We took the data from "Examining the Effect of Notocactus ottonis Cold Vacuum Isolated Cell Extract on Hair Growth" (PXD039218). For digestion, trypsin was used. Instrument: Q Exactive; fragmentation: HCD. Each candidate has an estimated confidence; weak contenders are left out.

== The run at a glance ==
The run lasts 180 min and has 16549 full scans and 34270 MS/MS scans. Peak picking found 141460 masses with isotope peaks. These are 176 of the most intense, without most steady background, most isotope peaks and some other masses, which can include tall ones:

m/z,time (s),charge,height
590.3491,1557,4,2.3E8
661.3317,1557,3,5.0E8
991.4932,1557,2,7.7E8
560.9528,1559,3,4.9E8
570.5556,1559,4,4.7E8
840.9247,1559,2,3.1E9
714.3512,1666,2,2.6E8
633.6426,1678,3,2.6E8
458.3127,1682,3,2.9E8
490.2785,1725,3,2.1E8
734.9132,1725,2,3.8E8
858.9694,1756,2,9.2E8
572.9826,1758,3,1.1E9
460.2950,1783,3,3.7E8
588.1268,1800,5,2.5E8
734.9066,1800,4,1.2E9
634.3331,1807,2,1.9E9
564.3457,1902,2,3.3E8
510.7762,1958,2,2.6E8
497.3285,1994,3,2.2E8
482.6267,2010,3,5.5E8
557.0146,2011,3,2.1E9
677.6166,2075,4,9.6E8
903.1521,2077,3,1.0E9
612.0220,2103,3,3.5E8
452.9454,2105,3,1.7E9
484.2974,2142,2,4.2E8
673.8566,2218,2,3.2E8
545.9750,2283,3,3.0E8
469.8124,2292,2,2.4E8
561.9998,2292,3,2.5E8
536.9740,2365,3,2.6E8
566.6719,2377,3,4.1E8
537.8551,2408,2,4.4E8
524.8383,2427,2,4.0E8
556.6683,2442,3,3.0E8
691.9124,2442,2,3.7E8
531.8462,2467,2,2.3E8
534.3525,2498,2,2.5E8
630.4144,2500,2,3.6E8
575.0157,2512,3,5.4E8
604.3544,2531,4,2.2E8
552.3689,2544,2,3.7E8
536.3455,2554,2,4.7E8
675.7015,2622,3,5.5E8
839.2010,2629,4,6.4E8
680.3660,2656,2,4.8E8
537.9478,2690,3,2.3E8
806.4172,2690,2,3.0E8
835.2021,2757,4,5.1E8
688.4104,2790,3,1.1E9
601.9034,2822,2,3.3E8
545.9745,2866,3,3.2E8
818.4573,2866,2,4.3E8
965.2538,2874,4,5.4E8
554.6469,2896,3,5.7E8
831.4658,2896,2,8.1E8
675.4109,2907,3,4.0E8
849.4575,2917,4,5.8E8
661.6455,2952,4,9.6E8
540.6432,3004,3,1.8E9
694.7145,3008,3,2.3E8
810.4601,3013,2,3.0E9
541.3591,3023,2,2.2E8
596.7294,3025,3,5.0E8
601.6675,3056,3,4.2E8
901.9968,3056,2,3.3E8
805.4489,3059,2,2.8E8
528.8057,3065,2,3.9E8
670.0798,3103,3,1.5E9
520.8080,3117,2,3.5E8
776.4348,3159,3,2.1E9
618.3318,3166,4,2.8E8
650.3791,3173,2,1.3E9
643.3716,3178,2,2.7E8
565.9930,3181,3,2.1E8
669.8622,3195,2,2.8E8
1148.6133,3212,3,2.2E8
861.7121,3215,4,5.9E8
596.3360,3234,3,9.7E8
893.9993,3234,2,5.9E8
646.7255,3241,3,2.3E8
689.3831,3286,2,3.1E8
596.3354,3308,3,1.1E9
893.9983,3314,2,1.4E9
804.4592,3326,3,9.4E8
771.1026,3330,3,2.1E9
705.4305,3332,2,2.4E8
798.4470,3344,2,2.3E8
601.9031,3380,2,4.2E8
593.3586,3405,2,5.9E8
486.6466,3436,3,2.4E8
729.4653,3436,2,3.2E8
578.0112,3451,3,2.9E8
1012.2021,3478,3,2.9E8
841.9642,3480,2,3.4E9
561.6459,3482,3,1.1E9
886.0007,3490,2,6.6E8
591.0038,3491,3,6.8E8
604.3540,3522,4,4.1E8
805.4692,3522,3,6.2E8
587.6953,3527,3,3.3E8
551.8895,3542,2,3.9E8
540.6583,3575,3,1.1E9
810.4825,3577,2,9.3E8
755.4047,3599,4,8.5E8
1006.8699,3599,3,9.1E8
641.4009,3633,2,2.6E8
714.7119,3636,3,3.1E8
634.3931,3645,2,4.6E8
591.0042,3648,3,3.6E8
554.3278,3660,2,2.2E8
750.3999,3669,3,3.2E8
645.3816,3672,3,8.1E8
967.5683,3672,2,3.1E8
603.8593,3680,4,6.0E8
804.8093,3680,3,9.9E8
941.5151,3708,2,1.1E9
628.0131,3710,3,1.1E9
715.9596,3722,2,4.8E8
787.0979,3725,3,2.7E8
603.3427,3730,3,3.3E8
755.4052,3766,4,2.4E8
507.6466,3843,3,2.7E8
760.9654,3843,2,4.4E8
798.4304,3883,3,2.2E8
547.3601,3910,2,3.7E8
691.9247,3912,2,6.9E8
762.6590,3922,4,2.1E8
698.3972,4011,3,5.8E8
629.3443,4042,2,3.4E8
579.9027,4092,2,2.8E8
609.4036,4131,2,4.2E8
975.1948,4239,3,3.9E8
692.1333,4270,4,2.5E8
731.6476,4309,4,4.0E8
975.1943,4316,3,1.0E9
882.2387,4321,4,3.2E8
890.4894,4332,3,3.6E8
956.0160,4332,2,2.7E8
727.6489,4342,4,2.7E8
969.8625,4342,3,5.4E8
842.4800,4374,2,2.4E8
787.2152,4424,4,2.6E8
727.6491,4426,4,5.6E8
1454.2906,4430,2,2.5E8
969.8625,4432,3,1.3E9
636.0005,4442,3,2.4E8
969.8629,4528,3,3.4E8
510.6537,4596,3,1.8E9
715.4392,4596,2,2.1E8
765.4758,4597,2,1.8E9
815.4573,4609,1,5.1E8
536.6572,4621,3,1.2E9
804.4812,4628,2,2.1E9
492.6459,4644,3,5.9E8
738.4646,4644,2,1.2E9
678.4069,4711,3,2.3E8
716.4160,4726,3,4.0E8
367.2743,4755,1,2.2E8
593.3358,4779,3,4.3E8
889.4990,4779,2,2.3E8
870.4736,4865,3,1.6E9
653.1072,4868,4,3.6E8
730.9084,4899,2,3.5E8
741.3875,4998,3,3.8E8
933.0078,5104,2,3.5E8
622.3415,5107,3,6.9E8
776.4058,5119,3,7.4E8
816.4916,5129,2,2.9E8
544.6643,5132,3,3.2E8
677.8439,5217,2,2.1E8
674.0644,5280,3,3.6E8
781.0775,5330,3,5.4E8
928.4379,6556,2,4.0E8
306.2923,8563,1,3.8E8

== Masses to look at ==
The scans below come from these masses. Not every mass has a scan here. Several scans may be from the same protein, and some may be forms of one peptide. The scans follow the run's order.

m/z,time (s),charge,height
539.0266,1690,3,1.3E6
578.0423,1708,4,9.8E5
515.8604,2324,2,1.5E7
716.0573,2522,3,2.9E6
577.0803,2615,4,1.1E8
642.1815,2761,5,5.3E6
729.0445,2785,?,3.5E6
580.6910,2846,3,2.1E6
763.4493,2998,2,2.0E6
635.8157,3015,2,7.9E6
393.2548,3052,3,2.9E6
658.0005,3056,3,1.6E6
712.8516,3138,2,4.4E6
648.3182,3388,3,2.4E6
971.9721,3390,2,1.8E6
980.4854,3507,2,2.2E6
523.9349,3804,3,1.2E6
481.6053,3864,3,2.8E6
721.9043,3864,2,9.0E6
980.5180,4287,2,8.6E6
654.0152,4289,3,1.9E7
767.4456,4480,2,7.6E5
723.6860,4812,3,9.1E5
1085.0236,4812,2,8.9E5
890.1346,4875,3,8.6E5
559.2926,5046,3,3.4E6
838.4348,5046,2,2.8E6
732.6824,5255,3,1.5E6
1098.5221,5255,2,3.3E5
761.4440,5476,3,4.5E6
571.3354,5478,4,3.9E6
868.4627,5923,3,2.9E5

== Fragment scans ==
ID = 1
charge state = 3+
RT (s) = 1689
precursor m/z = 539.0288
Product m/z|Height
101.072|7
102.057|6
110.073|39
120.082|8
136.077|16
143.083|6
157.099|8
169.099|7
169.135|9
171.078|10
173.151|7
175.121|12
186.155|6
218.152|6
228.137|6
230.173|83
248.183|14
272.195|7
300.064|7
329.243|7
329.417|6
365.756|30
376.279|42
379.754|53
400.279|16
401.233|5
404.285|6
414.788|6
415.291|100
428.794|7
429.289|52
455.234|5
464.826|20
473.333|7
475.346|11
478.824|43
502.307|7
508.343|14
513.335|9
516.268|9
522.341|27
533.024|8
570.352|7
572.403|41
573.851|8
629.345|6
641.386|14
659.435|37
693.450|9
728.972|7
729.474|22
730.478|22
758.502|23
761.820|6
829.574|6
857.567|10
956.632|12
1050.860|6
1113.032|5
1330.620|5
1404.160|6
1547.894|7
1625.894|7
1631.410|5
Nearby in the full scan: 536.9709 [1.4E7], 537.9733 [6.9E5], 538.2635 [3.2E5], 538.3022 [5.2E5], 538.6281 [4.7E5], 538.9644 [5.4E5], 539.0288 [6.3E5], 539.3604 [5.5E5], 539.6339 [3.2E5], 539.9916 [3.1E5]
Fragment assignments: 376.279 y(1) +K(tmt); 475.346 y(2) +V; 572.403 y(3) +P; 659.435 y(4) +S; 758.502 b(3) +(tmt)-K(tmt)GN; 379.754 b(3) 2+; 857.567 b(4) +V; 429.289 b(4) 2+; 956.632 b(5) +V; 478.824 b(5) 2+; 522.341 b(6) 2+ +S; 513.335 b(6)-H2O 2+; 829.574 a(4); 533.024 p-H2O 3+; 230.173 cleaved tag
Leading candidate: (tmt)-K(tmt)GNVVSPVK(tmt) - near certain, 99%
Source protein: Pro-cathepsin H (Ctsh, P49935, Mus musculus)

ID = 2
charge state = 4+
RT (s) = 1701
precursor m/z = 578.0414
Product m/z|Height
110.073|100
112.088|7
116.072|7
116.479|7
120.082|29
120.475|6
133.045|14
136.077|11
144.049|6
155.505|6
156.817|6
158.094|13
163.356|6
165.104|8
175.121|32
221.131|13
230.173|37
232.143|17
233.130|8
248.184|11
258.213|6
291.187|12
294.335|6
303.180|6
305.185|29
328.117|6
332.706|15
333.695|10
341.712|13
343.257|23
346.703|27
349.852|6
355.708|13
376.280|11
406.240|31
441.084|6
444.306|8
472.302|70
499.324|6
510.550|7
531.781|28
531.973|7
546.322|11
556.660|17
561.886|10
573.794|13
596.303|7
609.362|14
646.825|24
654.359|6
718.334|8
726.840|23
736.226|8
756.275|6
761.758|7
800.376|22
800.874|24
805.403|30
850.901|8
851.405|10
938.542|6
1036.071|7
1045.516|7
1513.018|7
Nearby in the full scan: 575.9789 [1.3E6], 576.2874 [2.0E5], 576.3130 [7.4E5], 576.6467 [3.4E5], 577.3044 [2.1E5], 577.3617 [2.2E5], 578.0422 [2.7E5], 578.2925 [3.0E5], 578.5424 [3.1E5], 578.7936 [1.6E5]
Fragment assignments: 175.121 y(1) +R; 303.180 y(3) +GA; 805.403 y(7); 531.781 y(9) 2+ +TR; 596.303 y(10) 2+ +E; 646.825 y(11) 2+ +T; 726.840 y(12) 2+ +C(cam); 800.376 y(13) 2+ +F; 850.901 y(14) 2+ +T; 343.257 b(1) +(tmt)-L; 472.302 b(2) +E; 609.362 b(3) +H; 305.185 b(3) 2+; 355.708 b(4) 2+ +T; 158.094 y(1)-NH3; 718.334 y(12)-NH3 2+; 346.703 b(4)-H2O 2+; 444.306 a(2); 110.073 immonium H; 112.088 immonium R-NH3; 120.082 immonium F; 133.045 immonium C(cam); 136.077 immonium Y; 230.173 cleaved tag; 800.874 y(13) 2+ 13C; 851.405 y(14) 2+ 13C
Leading candidate: (tmt)-LEHTFC(cam)TETRPYNQGAR - near certain, 99%
Source protein: Methylthioribose-1-phosphate isomerase (Mri1, Q9CQT1, Mus musculus)

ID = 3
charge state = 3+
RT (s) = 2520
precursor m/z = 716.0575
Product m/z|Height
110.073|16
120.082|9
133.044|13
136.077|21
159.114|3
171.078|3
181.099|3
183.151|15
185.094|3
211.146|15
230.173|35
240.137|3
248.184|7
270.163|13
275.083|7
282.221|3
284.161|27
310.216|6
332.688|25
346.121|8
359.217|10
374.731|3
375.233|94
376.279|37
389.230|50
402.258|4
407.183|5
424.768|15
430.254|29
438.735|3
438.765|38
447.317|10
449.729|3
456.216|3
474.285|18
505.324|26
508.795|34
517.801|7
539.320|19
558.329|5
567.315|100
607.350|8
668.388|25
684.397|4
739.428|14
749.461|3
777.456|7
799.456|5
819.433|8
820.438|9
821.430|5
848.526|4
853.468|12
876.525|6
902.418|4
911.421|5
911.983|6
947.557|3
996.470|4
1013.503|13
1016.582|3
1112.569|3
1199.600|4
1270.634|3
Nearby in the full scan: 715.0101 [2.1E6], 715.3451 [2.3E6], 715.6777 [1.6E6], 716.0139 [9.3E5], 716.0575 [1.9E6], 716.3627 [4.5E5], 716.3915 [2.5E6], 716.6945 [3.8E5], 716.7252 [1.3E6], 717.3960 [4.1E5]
Fragment assignments: 376.279 y(1) +K(tmt); 505.324 y(2) +E; 668.388 y(3) +Y; 739.428 y(4) +A; 853.468 y(5) +N; 1013.503 y(6) +C(cam); 1112.569 y(7) +V; 1199.600 y(8) +S; 1270.634 y(9) +A; 359.217 b(1) +(tmt)-E; 430.254 b(2) +A; 567.315 b(3) +H; 284.161 b(3) 2+; 332.688 b(4) 2+ +P; 777.456 b(5) +L; 389.230 b(5) 2+; 876.525 b(6) +V; 438.765 b(6) 2+; 947.557 b(7) +A; 474.285 b(7) 2+; 517.801 b(8) 2+ +S; 821.430 b(13) 2+; 996.470 y(6)-NH3; 1016.582 b(8)-H2O; 508.795 b(8)-H2O 2+; 558.329 b(9)-H2O 2+; 402.258 a(2); 539.320 a(3); 749.461 a(5); 848.526 a(6); 183.151 int PL-CO; 211.146 int PL; 275.083 int C(cam)N; 310.216 int PLV; 346.121 int C(cam)NA; 110.073 immonium H; 133.044 immonium C(cam); 136.077 immonium Y; 230.173 cleaved tag
Leading candidate: (tmt)-EAHPLVASVC(cam)NAYEK(tmt) - near certain, 99%
Source protein: Perilipin-1 (Plin1, Q8CGN5, Mus musculus)

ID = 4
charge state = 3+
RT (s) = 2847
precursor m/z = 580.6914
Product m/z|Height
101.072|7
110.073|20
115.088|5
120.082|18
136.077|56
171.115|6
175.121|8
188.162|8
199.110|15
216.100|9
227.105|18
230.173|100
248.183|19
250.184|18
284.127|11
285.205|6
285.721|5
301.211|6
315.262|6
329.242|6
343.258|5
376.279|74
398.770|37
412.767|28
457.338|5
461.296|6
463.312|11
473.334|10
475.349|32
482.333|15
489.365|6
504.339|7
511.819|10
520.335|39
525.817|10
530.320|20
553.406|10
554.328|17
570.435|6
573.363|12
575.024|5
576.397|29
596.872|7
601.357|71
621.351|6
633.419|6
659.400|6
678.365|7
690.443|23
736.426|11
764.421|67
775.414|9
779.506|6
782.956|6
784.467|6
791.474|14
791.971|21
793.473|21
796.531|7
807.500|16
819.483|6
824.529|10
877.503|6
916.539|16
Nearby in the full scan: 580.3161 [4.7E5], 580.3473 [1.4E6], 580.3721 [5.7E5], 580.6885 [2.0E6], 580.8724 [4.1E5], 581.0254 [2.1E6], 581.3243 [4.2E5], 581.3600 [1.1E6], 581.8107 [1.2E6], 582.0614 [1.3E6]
Fragment assignments: 376.279 y(1) +K(tmt); 463.312 y(2) +S; 520.335 y(3) +G; 633.419 y(4) +L; 690.443 y(5) +G; 819.483 y(6) +E; 916.539 y(7) +P; 621.351 y(10) 2+ +VPE; 343.258 b(1) +(tmt)-L; 250.184 b(2) 2+ +R; 824.529 b(5) +VPE; 412.767 b(5) 2+; 461.296 b(6) 2+ +P; 525.817 b(7) 2+ +E; 554.328 b(8) 2+ +G; 482.333 b(2)-NH3; 807.500 b(5)-NH3; 315.262 a(1); 570.435 a(3); 796.531 a(5); 284.127 int PEG; 230.173 cleaved tag
Leading candidate: (tmt)-LRVPEPEGLGSK(tmt) - near certain, 99%
Source protein: Isoform PLEC-1A of Plectin (Plec, Q9QXS1-3, Mus musculus)

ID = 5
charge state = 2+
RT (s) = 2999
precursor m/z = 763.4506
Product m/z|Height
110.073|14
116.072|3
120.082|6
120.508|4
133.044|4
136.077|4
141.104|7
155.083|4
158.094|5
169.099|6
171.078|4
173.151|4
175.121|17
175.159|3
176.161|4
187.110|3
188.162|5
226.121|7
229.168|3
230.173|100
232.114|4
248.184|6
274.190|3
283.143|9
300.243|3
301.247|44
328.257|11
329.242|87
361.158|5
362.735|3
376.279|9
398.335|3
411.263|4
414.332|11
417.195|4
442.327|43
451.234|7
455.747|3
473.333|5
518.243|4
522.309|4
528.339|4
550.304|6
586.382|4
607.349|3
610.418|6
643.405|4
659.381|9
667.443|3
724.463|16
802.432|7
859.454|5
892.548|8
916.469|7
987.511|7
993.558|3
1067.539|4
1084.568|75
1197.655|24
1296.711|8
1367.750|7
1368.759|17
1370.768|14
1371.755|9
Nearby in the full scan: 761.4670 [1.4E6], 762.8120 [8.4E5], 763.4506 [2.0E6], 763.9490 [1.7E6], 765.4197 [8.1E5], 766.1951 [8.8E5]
Fragment assignments: 175.121 y(1) +R; 274.190 y(2) +V; 802.432 y(7); 859.454 y(8) +G; 916.469 y(9) +G; 987.511 y(10) +A; 1084.568 y(11) +P; 1197.655 y(12) +L; 329.242 b(1) +(tmt)-V; 442.327 b(2) +L; 610.418 b(4) +PA; 667.443 b(5) +G; 724.463 b(6) +G; 892.548 b(8) +PA; 158.094 y(1)-NH3; 417.195 y(3)-NH3; 518.243 y(4)-NH3; 1067.539 y(11)-NH3; 301.247 a(1); 414.332 a(2); 141.104 int PA-CO; 155.083 int GP; 169.099 int PA; 226.121 int PAG; 283.143 int PAGG; 361.158 int VTC(cam); 451.234 int PAGGPA; 133.044 immonium C(cam); 230.173 cleaved tag
Leading candidate: (tmt)-VLPAGGPAVTC(cam)VR - near certain, 99%
Source protein: Inhibitor of carbonic anhydrase (Inhca, Q9DBD0, Mus musculus)

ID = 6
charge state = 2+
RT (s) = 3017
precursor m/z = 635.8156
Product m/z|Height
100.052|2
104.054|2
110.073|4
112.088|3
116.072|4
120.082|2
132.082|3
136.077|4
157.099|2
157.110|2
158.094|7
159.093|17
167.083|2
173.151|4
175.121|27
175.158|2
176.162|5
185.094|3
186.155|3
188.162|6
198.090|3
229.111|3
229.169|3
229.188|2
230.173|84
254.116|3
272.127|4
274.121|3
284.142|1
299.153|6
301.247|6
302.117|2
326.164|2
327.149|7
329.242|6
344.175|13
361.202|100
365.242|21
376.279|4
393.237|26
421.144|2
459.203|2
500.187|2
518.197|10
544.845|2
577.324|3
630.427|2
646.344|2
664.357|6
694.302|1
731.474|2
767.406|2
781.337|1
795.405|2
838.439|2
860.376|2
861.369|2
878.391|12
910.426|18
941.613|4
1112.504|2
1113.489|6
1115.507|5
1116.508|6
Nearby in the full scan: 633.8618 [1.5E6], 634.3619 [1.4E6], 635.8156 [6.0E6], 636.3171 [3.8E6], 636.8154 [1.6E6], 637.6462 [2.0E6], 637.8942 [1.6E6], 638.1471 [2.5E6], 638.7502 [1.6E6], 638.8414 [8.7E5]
Fragment assignments: 175.121 y(1) +R; 361.202 y(2) +W; 694.302 y(5) +SMD; 781.337 y(6) +S; 878.391 y(7) +P; 393.237 b(1) +(tmt)-Y; 577.324 b(3) +PS; 664.357 b(4) +S; 795.405 b(5) +M; 910.426 b(6) +D; 157.110 y(1)-H2O; 158.094 y(1)-NH3; 344.175 y(2)-NH3; 459.203 y(3)-NH3; 860.376 y(7)-H2O; 861.369 y(7)-NH3; 646.344 b(4)-H2O; 365.242 a(1); 767.406 a(5); 157.099 int PS-CO; 167.083 int PS-H2O; 185.094 int PS; 254.116 int PSS-H2O; 272.127 int PSS; 274.121 int DW-CO; 302.117 int DW; 421.144 int SSMD; 518.197 int PSSMD; 104.054 immonium M; 112.088 immonium R-NH3; 136.077 immonium Y; 159.093 immonium W; 230.173 cleaved tag
Leading candidate: (tmt)-YPSSMDWR - near certain, 99%
Source protein: Pro-cathepsin H (Ctsh, P49935, Mus musculus)

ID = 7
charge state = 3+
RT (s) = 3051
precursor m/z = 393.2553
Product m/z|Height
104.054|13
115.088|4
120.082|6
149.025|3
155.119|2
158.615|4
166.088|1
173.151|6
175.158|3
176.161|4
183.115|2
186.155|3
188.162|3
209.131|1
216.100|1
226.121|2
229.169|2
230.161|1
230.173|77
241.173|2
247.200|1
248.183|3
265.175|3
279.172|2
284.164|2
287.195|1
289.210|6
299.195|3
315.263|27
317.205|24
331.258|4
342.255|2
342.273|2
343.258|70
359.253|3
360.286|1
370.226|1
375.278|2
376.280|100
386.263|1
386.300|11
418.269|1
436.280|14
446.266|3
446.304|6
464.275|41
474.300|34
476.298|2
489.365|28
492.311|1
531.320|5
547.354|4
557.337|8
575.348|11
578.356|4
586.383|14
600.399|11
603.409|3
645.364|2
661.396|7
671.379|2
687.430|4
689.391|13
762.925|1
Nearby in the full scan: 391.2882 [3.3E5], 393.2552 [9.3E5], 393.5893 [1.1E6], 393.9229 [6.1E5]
Fragment assignments: 376.280 y(1) +K(tmt); 489.365 y(2) +I; 279.172 y(6) 3+; 343.258 b(1) +(tmt)-I; 474.300 b(2) +M; 689.391 b(5) +ASG; 359.253 y(1)-NH3; 687.430 y(5)-NH3; 671.379 b(5)-H2O; 315.263 a(1); 446.304 a(2); 661.396 a(5); 216.100 int ASG; 104.054 immonium M; 230.173 cleaved tag
Leading candidate: (tmt)-IMASGIK(tmt) - likely, 80%; else (tmt)-IGMASLK(tmt) - long shot, 10%
Different peptides fit this precursor.
Source protein: PR domain zinc finger protein 2 (Prdm2, A2A7B5, Mus musculus), if the peptide is right

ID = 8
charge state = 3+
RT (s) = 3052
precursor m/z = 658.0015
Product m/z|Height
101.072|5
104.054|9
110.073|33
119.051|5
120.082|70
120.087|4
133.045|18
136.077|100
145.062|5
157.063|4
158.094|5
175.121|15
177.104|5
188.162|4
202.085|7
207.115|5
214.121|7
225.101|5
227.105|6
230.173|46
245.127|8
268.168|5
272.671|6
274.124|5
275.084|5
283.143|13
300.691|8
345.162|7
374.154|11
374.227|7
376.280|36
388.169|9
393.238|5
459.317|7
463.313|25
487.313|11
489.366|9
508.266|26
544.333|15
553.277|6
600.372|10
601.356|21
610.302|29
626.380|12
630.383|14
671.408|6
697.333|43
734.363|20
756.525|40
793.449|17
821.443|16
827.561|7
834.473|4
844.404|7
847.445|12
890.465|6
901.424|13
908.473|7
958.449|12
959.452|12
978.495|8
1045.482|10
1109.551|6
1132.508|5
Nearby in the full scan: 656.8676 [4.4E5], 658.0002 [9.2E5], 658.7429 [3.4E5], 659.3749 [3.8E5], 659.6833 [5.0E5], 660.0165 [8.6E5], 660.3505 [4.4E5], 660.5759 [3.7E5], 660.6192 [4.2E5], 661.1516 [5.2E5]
Fragment assignments: 376.280 y(1) +K(tmt); 463.313 y(2) +S; 600.372 y(3) +H; 300.691 y(3) 2+; 671.408 y(4) +A; 834.473 y(5) +Y; 393.238 b(1) +(tmt)-Y; 508.266 b(2) +D; 734.363 b(4) +PE; 847.445 b(5) +L; 978.495 b(6) +M; 104.054 immonium M; 110.073 immonium H; 133.045 immonium C(cam); 136.077 immonium Y; 230.173 cleaved tag
Leading candidate: (tmt)-YDPELMC(cam)YAHSK(tmt) - near certain, 99%
Source protein: Di-N-acetylchitobiase (Ctbs, Q8R242, Mus musculus)

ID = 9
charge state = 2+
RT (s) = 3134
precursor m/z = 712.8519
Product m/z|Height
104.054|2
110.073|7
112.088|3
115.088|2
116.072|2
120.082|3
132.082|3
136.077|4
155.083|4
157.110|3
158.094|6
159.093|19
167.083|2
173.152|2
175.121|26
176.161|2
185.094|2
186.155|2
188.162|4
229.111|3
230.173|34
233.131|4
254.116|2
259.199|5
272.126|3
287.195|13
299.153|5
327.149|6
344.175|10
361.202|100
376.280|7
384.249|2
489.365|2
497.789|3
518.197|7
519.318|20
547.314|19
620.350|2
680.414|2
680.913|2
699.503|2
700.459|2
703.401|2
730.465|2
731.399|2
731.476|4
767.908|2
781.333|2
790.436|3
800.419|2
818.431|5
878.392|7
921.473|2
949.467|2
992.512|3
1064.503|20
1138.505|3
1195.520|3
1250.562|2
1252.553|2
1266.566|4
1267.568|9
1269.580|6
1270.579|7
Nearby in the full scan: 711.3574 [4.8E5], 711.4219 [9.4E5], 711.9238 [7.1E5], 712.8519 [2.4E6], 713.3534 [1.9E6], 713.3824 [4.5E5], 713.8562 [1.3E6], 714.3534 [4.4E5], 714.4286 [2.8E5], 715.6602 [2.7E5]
Relative to scan 6, this peptide measures about 154.07 Da heavier. Shared peaks include that scan's y(1), y(2), y(6) and y(7). Moved by the same mass: that scan's b(1) to 547.314 (b(3) here), b(3) to 731.399 (b(5) here), b(4) to 818.431 (b(6) here), b(5) to 949.467 (b(7) here), b(6) to 1064.503 (b(8) here).
Fragment assignments: 175.121 y(1) +R; 361.202 y(2) +W; 781.333 y(6); 878.392 y(7) +P; 1138.505 y(9) +PY; 287.195 b(1) +(tmt)-G; 384.249 b(2) +P; 547.314 b(3) +Y; 731.399 b(5) +PS; 818.431 b(6) +S; 949.467 b(7) +M; 1064.503 b(8) +D; 157.110 y(1)-H2O; 158.094 y(1)-NH3; 344.175 y(2)-NH3; 800.419 b(6)-H2O; 259.199 a(1); 519.318 a(3); 703.401 a(5); 790.436 a(6); 921.473 a(7); 167.083 int PS-H2O; 185.094 int PS; 254.116 int PSS-H2O; 272.126 int PSS; 518.197 int PSSMD; 104.054 immonium M; 112.088 immonium R-NH3; 136.077 immonium Y; 159.093 immonium W; 230.173 cleaved tag
Leading candidate: (tmt)-GPYPSSMDWR - near certain, 99%
Source protein: Pro-cathepsin H (Ctsh, P49935, Mus musculus)

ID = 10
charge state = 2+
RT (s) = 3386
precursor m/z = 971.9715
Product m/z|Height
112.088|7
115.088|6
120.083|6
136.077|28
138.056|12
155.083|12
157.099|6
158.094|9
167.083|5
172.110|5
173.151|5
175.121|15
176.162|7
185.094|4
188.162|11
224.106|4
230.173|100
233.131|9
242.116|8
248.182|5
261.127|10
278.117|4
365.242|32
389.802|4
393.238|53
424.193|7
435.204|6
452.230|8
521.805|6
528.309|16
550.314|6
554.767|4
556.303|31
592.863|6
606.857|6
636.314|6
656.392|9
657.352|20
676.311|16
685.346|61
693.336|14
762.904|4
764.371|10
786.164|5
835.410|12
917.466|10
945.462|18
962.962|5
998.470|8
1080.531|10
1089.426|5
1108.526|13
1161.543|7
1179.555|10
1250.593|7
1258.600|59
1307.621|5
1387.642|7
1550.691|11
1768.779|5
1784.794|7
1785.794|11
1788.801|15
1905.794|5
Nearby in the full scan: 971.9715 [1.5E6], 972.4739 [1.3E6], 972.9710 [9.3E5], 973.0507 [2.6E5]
Fragment assignments: 175.121 y(1) +R; 452.230 y(4) +YGG; 636.314 y(6) +PS; 693.336 y(7) +G; 764.371 y(8) +A; 835.410 y(9) +A; 998.470 y(10) +Y; 1161.543 y(11) +Y; 1258.600 y(12) +P; 1387.642 y(13) +E; 1550.691 y(14) +Y; 393.238 b(1) +(tmt)-Y; 556.303 b(2) +Y; 685.346 b(3) +E; 945.462 b(5) +PY; 1108.526 b(6) +Y; 1179.555 b(7) +A; 1250.593 b(8) +A; 1307.621 b(9) +G; 1768.779 b(14); 158.094 y(1)-NH3; 435.204 y(4)-NH3; 676.311 y(7)-NH3; 365.242 a(1); 528.309 a(2); 657.352 a(3); 917.466 a(5); 1080.531 a(6); 962.962 p-H2O 2+; 155.083 int GP; 157.099 int PS-CO; 167.083 int PS-H2O; 185.094 int PS; 224.106 int GPS-H2O; 233.131 int PY-CO; 242.116 int GPS; 261.127 int PY; 278.117 int YGG; 424.193 int PYY; 112.088 immonium R-NH3; 136.077 immonium Y; 230.173 cleaved tag
Leading candidate: (tmt)-YYEPYYAAGPSYGGR - near certain, 99%
Source protein: Lipoma-preferred partner homolog (Lpp, Q8BFW7, Mus musculus)

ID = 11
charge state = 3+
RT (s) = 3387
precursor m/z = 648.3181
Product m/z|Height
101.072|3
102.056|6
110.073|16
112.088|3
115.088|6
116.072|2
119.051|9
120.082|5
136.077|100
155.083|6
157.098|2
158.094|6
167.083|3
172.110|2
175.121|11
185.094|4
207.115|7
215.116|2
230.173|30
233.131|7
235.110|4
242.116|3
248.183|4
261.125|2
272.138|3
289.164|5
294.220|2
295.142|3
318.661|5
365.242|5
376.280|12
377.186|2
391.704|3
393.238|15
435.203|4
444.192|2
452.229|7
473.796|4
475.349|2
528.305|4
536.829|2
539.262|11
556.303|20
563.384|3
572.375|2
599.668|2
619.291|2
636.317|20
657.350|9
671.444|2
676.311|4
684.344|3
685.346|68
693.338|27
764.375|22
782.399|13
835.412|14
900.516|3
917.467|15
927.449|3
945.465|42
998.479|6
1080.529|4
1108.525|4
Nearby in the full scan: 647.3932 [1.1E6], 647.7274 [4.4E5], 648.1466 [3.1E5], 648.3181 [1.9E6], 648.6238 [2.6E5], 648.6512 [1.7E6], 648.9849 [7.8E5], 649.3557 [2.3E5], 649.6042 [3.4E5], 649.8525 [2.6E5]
The same neutral mass as scan 10, at another charge and at about the same time. Recurring here: scan 10's b(6), y(1), y(4), y(6), y(7), y(8), y(9) and y(10).
Fragment assignments: 175.121 y(1) +R; 289.164 y(3) +GG; 452.229 y(4) +Y; 539.262 y(5) +S; 636.317 y(6) +P; 318.661 y(6) 2+; 693.338 y(7) +G; 764.375 y(8) +A; 835.412 y(9) +A; 998.479 y(10) +Y; 393.238 b(1) +(tmt)-Y; 556.303 b(2) +Y; 685.346 b(3) +E; 782.399 b(4) +P; 945.465 b(5) +Y; 1108.525 b(6) +Y; 158.094 y(1)-NH3; 215.116 y(2)-NH3; 272.138 y(3)-NH3; 435.203 y(4)-NH3; 619.291 y(6)-NH3; 676.311 y(7)-NH3; 927.449 b(5)-H2O; 365.242 a(1); 528.305 a(2); 657.350 a(3); 917.467 a(5); 1080.529 a(6); 155.083 int GP; 157.098 int PS-CO; 167.083 int PS-H2O; 185.094 int PS; 207.115 int YA-CO; 233.131 int PY-CO; 235.110 int YA; 242.116 int GPS; 261.125 int PY; 102.056 immonium E; 112.088 immonium R-NH3; 136.077 immonium Y; 230.173 cleaved tag
Leading candidate: (tmt)-YYEPYYAAGPSYGGR - near certain, 99%
Source protein: Lipoma-preferred partner homolog (Lpp, Q8BFW7, Mus musculus)

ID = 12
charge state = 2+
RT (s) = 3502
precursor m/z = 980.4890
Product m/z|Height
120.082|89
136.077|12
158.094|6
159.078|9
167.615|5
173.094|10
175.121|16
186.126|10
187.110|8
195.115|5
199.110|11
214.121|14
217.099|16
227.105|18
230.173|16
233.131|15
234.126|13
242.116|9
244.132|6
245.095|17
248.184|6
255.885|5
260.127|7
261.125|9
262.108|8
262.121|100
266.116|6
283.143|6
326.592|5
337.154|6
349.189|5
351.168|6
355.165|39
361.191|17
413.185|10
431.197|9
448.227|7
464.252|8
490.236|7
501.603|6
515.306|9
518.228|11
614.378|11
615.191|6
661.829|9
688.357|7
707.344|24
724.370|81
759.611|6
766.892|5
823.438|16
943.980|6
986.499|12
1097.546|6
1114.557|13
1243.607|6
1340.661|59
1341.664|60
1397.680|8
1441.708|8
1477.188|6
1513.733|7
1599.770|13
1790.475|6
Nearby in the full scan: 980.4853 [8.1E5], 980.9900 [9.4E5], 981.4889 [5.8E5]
Fragment assignments: none made
Leading candidate: not identified

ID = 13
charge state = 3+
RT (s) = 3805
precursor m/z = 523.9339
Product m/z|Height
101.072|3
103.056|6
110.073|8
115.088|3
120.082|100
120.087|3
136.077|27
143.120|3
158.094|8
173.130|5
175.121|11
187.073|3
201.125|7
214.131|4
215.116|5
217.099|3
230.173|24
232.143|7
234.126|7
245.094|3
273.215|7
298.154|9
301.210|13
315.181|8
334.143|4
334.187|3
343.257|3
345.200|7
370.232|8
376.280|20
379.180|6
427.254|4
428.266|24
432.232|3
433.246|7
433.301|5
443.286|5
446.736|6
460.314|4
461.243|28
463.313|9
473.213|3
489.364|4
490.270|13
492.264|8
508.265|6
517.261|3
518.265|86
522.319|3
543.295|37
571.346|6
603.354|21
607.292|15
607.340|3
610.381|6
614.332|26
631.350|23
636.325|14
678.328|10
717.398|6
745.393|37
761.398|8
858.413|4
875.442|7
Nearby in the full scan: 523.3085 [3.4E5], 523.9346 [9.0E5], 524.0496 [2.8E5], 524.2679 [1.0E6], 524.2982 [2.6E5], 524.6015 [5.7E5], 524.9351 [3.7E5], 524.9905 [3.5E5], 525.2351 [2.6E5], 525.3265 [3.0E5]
Fragment assignments: 175.121 y(1) +R; 232.143 y(2) +G; 379.180 y(3) +M(ox); 492.264 y(4) +L; 607.292 y(5) +D; 678.328 y(6) +A; 301.210 b(1) +(tmt)-A; 461.243 b(2) +C(cam); 518.265 b(3) +G; 631.350 b(4) +L; 745.393 b(5) +N; 158.094 y(1)-NH3; 214.131 y(2)-H2O; 215.116 y(2)-NH3; 315.181 y(3)-CH4SO; 428.266 y(4)-CH4SO; 543.295 y(5)-CH4SO; 614.332 y(6)-CH4SO; 761.398 y(7)-CH4SO; 875.442 b(6)-NH3; 273.215 a(1); 433.246 a(2); 490.270 a(3); 603.354 a(4); 717.398 a(5); 187.073 int AD; 334.143 int FAD; 120.082 immonium F; 230.173 cleaved tag
Leading candidate: (tmt)-AC(cam)GLNFADLM(ox)GR - near certain, 99%
Source protein: Synaptic vesicle membrane protein VAT-1 homolog (Vat1, Q62465, Mus musculus)

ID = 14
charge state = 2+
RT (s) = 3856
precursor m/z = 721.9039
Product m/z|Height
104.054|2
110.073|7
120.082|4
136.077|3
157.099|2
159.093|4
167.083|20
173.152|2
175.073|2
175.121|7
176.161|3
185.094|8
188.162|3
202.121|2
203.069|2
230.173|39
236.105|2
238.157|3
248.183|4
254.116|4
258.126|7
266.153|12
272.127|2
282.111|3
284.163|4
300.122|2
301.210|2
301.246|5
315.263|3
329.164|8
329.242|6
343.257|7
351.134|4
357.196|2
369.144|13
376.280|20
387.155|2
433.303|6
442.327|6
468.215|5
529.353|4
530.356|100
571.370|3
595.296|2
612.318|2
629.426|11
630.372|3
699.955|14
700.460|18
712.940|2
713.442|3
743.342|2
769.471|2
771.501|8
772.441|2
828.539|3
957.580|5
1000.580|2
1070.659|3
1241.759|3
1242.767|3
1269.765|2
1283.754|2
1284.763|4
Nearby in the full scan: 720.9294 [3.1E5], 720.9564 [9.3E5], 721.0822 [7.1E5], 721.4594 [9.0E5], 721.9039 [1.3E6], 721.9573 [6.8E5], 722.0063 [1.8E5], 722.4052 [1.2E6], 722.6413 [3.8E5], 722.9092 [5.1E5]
Fragment assignments: 376.280 y(1) +K(tmt); 433.303 y(2) +G; 530.356 y(3) +P; 629.426 y(4) +V; 700.460 y(5) +A; 771.501 y(6) +A; 957.580 y(7) +W; 203.069 b(2) +DS; 300.122 b(3) +P; 387.155 b(4) +S; 743.342 b(7) +VWA; 282.111 b(3)-H2O; 369.144 b(4)-H2O; 468.215 b(5)-H2O; 175.073 a(2); 272.127 a(3); 157.099 int SP-CO; 167.083 int SP-H2O; 185.094 int SP; 258.126 int WA; 266.153 int PSV-H2O; 284.163 int PSV; 329.164 int WAA; 357.196 int VWA; 612.318 int PSVWAA; 159.093 immonium W; 230.173 cleaved tag
Leading candidate: DSPSVWAAVPGK(tmt) - near certain, 99%
Source protein: Profilin-1 (Pfn1, P62962, Mus musculus)

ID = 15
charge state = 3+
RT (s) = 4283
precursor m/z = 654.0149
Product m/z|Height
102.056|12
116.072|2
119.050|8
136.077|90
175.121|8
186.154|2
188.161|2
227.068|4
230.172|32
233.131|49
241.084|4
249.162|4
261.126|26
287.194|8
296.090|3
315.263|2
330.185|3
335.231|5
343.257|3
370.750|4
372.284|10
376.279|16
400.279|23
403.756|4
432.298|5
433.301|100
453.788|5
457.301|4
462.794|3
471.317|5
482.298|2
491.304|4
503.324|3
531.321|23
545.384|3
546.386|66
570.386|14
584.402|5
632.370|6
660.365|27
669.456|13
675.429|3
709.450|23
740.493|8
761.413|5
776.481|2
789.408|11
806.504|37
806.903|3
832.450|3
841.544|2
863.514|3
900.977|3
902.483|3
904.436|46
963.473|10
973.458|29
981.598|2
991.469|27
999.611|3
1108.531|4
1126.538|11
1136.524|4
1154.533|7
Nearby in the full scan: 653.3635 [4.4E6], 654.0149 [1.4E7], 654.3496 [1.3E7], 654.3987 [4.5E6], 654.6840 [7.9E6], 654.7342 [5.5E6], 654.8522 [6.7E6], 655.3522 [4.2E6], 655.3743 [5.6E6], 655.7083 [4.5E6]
Fragment assignments: 376.279 y(1) +K(tmt); 433.301 y(2) +G; 546.386 y(3) +I; 709.450 y(4) +Y; 806.504 y(5) +P; 403.756 y(5) 2+; 287.194 b(1) +(tmt)-G; 400.279 b(2) +I; 531.321 b(3) +M; 660.365 b(4) +E; 789.408 b(5) +E; 904.436 b(6) +D; 991.469 b(7) +S; 1154.533 b(8) +Y; 973.458 b(7)-H2O; 1136.524 b(8)-H2O; 372.284 a(2); 503.324 a(3); 632.370 a(4); 761.413 a(5); 963.473 a(7); 1126.538 a(8); 233.131 int YP-CO; 261.126 int YP; 102.056 immonium E; 136.077 immonium Y; 230.172 cleaved tag
Leading candidate: (tmt)-GIMEEDSYPYIGK(tmt) - near certain, 99%
Source protein: Pro-cathepsin H (Ctsh, P49935, Mus musculus)
Probable co-eluting peptide: (tmt)-AVGIVATTGVSTEIGK(tmt) (3+, m/z 654.40): 457.301 b(3); 570.386 b(4); 669.456 b(5); 675.429 y(4); 740.493 b(6); 776.481 y(5); 841.544 b(7); 863.514 y(6); 999.611 b(9)

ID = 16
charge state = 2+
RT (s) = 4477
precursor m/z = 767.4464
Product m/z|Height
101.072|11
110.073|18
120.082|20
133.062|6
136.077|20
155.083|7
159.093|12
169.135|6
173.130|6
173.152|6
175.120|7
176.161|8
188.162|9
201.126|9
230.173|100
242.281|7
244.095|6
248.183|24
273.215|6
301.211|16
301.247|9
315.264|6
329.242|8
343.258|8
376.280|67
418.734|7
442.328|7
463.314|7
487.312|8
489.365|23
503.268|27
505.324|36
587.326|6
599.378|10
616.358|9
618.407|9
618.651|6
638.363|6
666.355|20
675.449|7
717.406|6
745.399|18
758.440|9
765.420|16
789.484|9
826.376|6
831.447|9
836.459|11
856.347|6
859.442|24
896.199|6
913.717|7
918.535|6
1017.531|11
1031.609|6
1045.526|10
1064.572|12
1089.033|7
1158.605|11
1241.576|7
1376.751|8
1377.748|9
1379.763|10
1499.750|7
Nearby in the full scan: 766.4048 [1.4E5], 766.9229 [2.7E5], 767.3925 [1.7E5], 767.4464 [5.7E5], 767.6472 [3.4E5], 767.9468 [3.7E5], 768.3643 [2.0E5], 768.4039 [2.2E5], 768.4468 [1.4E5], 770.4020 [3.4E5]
Fragment assignments: 376.280 y(1) +K(tmt); 489.365 y(2) +I; 675.449 y(3) +W; 789.484 y(4) +N; 918.535 y(5) +E; 1031.609 y(6) +L; 301.211 b(1) +(tmt)-A; 503.268 b(3) +SD; 616.358 b(4) +L; 745.399 b(5) +E; 859.442 b(6) +N; 1045.526 b(7) +W; 1158.605 b(8) +I; 273.215 a(1); 717.406 a(5); 831.447 a(6); 1017.531 a(7); 758.440 p-H2O 2+; 159.093 immonium W; 230.173 cleaved tag
Leading candidate: (tmt)-ASDLENWIK(tmt) - near certain, 99%
Source protein: Spectrin alpha chain, erythrocytic 1 (Spta1, P08032, Mus musculus)

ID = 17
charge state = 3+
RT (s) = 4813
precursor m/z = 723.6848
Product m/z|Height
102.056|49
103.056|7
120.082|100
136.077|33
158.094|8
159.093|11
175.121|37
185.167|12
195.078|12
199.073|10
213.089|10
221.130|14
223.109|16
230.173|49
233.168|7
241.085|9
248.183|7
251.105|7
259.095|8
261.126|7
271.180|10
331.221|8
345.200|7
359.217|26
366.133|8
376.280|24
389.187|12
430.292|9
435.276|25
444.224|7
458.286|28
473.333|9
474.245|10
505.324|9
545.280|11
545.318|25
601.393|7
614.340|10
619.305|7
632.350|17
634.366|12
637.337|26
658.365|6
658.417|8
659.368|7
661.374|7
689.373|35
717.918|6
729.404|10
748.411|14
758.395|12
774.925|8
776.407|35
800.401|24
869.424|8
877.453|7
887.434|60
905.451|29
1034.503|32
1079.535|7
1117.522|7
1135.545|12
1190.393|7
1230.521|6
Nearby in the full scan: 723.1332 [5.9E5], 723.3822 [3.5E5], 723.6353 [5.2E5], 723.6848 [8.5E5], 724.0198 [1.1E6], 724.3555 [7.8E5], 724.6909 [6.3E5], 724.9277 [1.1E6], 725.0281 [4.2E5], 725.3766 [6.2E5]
Fragment assignments: 175.121 y(1) +R; 435.276 y(3) +FL; 637.337 y(5) +SD; 800.401 y(6) +Y; 887.434 y(7) +S; 444.224 y(7) 2+; 359.217 b(1) +(tmt)-E; 458.286 b(2) +V; 545.318 b(3) +S; 632.350 b(4) +S; 689.373 b(5) +G; 776.407 b(6) +S; 905.451 b(7) +E; 1034.503 b(8) +E; 1135.545 b(9) +T; 158.094 y(1)-NH3; 271.180 y(2)-NH3; 869.424 y(7)-H2O; 614.340 b(4)-H2O; 758.395 b(6)-H2O; 331.221 a(1); 430.292 a(2); 748.411 a(6); 877.453 a(7); 223.109 int SY-CO; 241.085 int EE-H2O; 251.105 int SY; 259.095 int EE; 366.133 int YSD; 102.056 immonium E; 120.082 immonium F; 136.077 immonium Y; 230.173 cleaved tag
Leading candidate: (tmt)-EVSSGSEETFSYSDFLR - near certain, 99%
Source protein: Allograft inflammatory factor 1 (Aif1, O70200, Mus musculus)

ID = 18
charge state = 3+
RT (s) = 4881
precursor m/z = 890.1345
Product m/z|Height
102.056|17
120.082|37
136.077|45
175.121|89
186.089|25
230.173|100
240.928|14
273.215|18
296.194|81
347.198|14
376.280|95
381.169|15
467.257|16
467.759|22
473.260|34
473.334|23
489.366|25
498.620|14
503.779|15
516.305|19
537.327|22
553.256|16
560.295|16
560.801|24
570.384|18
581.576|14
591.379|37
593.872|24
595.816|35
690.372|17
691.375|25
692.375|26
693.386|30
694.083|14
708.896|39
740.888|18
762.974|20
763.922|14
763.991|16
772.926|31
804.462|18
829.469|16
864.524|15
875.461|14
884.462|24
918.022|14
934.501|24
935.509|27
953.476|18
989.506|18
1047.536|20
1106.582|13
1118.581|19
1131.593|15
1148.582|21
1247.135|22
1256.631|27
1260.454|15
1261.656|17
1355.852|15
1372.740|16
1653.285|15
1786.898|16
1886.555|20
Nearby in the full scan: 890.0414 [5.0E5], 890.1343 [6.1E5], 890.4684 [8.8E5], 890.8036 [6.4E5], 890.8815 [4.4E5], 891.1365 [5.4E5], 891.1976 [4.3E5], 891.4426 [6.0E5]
Fragment assignments: none made
Leading candidate: unknown

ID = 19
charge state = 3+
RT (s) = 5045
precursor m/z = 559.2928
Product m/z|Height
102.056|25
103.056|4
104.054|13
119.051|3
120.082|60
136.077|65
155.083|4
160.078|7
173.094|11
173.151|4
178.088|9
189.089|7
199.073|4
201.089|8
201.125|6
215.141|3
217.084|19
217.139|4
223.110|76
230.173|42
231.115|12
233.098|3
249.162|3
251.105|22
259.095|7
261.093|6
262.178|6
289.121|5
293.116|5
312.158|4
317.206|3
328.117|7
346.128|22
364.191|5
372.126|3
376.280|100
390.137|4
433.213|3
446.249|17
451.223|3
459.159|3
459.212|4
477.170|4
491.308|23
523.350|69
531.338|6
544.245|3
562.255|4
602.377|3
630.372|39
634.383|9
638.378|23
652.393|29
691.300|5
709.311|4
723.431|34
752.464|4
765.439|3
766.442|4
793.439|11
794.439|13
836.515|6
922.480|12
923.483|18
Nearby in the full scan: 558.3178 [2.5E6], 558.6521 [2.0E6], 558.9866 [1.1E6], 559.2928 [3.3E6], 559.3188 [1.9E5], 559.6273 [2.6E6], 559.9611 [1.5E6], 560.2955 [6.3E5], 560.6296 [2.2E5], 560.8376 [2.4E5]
Fragment assignments: 376.280 y(1) +K(tmt); 523.350 y(2) +F; 262.178 y(2) 2+; 652.393 y(3) +E; 723.431 y(4) +A; 836.515 y(5) +I; 251.105 b(2) +SY; 364.191 b(3) +L; 451.223 b(4) +S; 709.311 b(6) +EE; 634.383 y(3)-H2O; 233.098 b(2)-H2O; 433.213 b(4)-H2O; 562.255 b(5)-H2O; 691.300 b(6)-H2O; 223.110 a(2); 173.094 int AE-CO; 189.089 int SE-CO; 199.073 int SE-H2O; 201.089 int AE; 201.125 int LS; 217.084 int SE; 259.095 int EE; 261.093 int EM; 328.117 int SEE-H2O; 346.128 int SEE; 372.126 int EEM-H2O; 390.137 int EEM; 459.212 int LSEE; 477.170 int SEEM; 102.056 immonium E; 104.054 immonium M; 120.082 immonium F; 136.077 immonium Y; 230.173 cleaved tag
Leading candidate: SYLSEEMIAEFK(tmt) - near certain, 99%
Source protein: Troponin C, skeletal muscle (Tnnc2, P20801, Mus musculus)

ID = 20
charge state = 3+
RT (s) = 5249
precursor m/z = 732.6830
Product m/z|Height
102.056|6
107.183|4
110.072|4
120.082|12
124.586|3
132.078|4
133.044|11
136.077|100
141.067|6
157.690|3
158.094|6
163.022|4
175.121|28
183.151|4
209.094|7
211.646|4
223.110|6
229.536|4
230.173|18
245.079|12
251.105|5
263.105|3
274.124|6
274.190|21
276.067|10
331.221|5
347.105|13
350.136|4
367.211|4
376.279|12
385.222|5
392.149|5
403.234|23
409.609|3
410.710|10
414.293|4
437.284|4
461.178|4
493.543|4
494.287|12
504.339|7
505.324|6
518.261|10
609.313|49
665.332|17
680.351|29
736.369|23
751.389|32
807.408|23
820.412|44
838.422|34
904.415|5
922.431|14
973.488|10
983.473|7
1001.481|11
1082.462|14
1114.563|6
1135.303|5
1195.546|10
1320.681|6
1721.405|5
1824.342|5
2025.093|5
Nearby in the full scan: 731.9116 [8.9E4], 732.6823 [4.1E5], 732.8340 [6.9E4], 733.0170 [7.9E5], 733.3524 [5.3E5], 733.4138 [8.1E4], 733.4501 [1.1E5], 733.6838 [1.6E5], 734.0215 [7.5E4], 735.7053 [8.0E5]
Fragment assignments: 175.121 y(1) +R; 274.190 y(2) +V; 403.234 y(3) +E; 518.261 y(4) +D; 665.332 y(5) +F; 736.369 y(6) +A; 807.408 y(7) +A; 922.431 y(8) +D; 1082.462 y(9) +C(cam); 1195.546 y(10) +L; 331.221 b(1) +(tmt)-T; 494.287 b(2) +Y; 609.313 b(3) +D; 680.351 b(4) +A; 751.389 b(5) +A; 838.422 b(6) +S; 1001.481 b(7) +Y; 1114.563 b(8) +L; 158.094 y(1)-NH3; 385.222 y(3)-H2O; 904.415 y(8)-H2O; 820.412 b(6)-H2O; 983.473 b(7)-H2O; 973.488 a(7); 223.110 int SY-CO; 245.079 int DE; 251.105 int SY; 263.105 int FD; 274.124 int LC(cam); 276.067 int C(cam)D; 347.105 int C(cam)DA; 350.136 int YDA; 392.149 int FDE; 102.056 immonium E; 120.082 immonium F; 133.044 immonium C(cam); 136.077 immonium Y; 230.173 cleaved tag
Leading candidate: (tmt)-TYDAASYLC(cam)DAAFDEVR - near certain, 99%
Source protein: Lamina-associated polypeptide 2, isoforms alpha/zeta (Tmpo, Q61033, Mus musculus)

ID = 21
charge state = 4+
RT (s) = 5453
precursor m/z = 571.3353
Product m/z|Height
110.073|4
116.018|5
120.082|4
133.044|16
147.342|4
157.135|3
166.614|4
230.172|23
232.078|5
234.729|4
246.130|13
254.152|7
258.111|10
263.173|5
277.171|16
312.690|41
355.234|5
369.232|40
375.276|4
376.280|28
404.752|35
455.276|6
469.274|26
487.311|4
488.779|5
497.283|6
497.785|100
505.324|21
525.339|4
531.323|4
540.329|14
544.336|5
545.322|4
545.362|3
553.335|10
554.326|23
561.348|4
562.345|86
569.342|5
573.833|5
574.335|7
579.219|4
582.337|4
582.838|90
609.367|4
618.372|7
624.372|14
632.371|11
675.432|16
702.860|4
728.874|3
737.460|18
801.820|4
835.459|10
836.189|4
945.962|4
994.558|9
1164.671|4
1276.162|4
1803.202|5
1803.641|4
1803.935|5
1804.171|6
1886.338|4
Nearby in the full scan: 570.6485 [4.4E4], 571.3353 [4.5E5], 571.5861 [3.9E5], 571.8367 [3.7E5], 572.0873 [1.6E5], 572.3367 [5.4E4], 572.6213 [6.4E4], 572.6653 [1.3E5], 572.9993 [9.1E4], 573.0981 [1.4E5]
Fragment assignments: 376.280 y(1) +K(tmt); 505.324 y(2) +E; 562.345 y(3) +G; 675.432 y(4) +I; 835.459 y(5) +C(cam); 553.335 b(3) +(tmt)-VSH; 277.171 b(3) 2+; 624.372 b(4) +A; 312.690 b(4) 2+; 737.460 b(5) +L; 369.232 b(5) 2+; 404.752 b(6) 2+ +A; 469.274 b(7) 2+ +E; 994.558 b(8) +G; 497.785 b(8) 2+; 554.326 b(9) 2+ +L; 1164.671 b(10) +G; 582.838 b(10) 2+; 632.371 b(11) 2+ +V; 487.311 y(2)-H2O; 544.336 y(3)-H2O; 545.322 y(3)-NH3; 488.779 b(8)-H2O 2+; 573.833 b(10)-H2O 2+; 525.339 a(3); 232.078 int AC(cam); 258.111 int AEG; 110.073 immonium H; 133.044 immonium C(cam); 230.172 cleaved tag; 574.335 b(10)-H2O 2+ 13C
Leading candidate: (tmt)-VSHALAEGLGVIAC(cam)IGEK(tmt) - near certain, 99%
Source protein: Triosephosphate isomerase (Tpi1, P17751, Mus musculus)

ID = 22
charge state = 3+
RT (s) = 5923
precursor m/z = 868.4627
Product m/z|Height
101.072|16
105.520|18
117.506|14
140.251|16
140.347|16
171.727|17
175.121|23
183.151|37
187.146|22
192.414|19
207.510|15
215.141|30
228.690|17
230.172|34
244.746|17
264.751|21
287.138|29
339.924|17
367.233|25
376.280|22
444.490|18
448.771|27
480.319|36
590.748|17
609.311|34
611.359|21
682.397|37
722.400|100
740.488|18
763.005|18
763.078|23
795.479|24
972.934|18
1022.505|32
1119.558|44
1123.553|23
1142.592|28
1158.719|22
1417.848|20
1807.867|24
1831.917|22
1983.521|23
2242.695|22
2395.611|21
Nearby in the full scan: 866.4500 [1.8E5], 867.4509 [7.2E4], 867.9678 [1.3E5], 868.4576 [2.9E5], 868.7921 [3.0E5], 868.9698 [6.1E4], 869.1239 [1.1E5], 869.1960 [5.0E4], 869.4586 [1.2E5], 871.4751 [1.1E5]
Fragment assignments: 175.121 y(1) +R; 1022.505 y(8); 1123.553 y(9) +T; 367.233 b(1) +(tmt)-H; 480.319 b(2) +L; 611.359 b(3) +M; 682.397 b(4) +A; 795.479 b(5) +L; 448.771 b(6) 2+ +T; 1142.592 b(8) +MD; 287.138 y(2)-NH3; 101.072 immonium Q; 230.172 cleaved tag
Leading candidate: (tmt)-HLMALTMDPLQTASVQWFER - very likely, 90%
Source protein: Adenylosuccinate lyase (Adsl, P54822, Mus musculus)

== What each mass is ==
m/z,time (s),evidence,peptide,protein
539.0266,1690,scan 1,(tmt)-K(tmt)GNVVSPVK(tmt),Ctsh
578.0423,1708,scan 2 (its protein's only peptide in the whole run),(tmt)-LEHTFC(cam)TETRPYNQGAR,Mri1 (rests on one peptide)
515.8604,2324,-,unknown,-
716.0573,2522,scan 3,(tmt)-EAHPLVASVC(cam)NAYEK(tmt),Plin1
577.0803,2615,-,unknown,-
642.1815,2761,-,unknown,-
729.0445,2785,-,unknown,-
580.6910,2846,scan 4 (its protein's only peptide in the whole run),(tmt)-LRVPEPEGLGSK(tmt),Plec (rests on one peptide)
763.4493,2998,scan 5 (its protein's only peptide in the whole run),(tmt)-VLPAGGPAVTC(cam)VR,Inhca (rests on one peptide)
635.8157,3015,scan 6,(tmt)-YPSSMDWR,Ctsh
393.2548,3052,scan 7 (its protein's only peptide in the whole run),(tmt)-IMASGIK(tmt) (uncertain),"Prdm2, if the peptide is right (rests on one peptide)"
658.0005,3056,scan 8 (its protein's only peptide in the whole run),(tmt)-YDPELMC(cam)YAHSK(tmt),Ctbs (rests on one peptide)
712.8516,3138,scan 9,(tmt)-GPYPSSMDWR,Ctsh
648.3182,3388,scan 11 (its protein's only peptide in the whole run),(tmt)-YYEPYYAAGPSYGGR,Lpp (rests on one peptide)
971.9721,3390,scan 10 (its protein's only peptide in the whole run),(tmt)-YYEPYYAAGPSYGGR,Lpp (rests on one peptide)
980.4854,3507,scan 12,unknown,-
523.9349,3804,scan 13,(tmt)-AC(cam)GLNFADLM(ox)GR,Vat1
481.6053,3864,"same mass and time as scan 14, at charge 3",DSPSVWAAVPGK(tmt),Pfn1
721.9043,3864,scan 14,DSPSVWAAVPGK(tmt),Pfn1
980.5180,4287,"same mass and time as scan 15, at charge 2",(tmt)-GIMEEDSYPYIGK(tmt),Ctsh
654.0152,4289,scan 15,(tmt)-GIMEEDSYPYIGK(tmt),Ctsh
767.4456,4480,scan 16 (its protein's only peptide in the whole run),(tmt)-ASDLENWIK(tmt),Spta1 (rests on one peptide)
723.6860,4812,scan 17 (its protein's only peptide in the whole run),(tmt)-EVSSGSEETFSYSDFLR,Aif1 (rests on one peptide)
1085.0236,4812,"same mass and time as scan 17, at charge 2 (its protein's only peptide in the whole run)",(tmt)-EVSSGSEETFSYSDFLR,Aif1 (rests on one peptide)
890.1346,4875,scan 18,unknown,-
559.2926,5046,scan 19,SYLSEEMIAEFK(tmt),Tnnc2
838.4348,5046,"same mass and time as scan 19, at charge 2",SYLSEEMIAEFK(tmt),Tnnc2
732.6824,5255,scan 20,(tmt)-TYDAASYLC(cam)DAAFDEVR,Tmpo
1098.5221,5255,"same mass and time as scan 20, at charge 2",(tmt)-TYDAASYLC(cam)DAAFDEVR,Tmpo
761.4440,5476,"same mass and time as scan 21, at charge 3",(tmt)-VSHALAEGLGVIAC(cam)IGEK(tmt),Tpi1
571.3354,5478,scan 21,(tmt)-VSHALAEGLGVIAC(cam)IGEK(tmt),Tpi1
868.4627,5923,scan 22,(tmt)-HLMALTMDPLQTASVQWFER,Adsl

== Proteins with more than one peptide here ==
- Scans 1, 6, 9 and 15: 4 peptides of Pro-cathepsin H (Ctsh, P49935, Mus musculus). These scans cover residues 112-121, 123-131 and 196-208 of its 333 residues.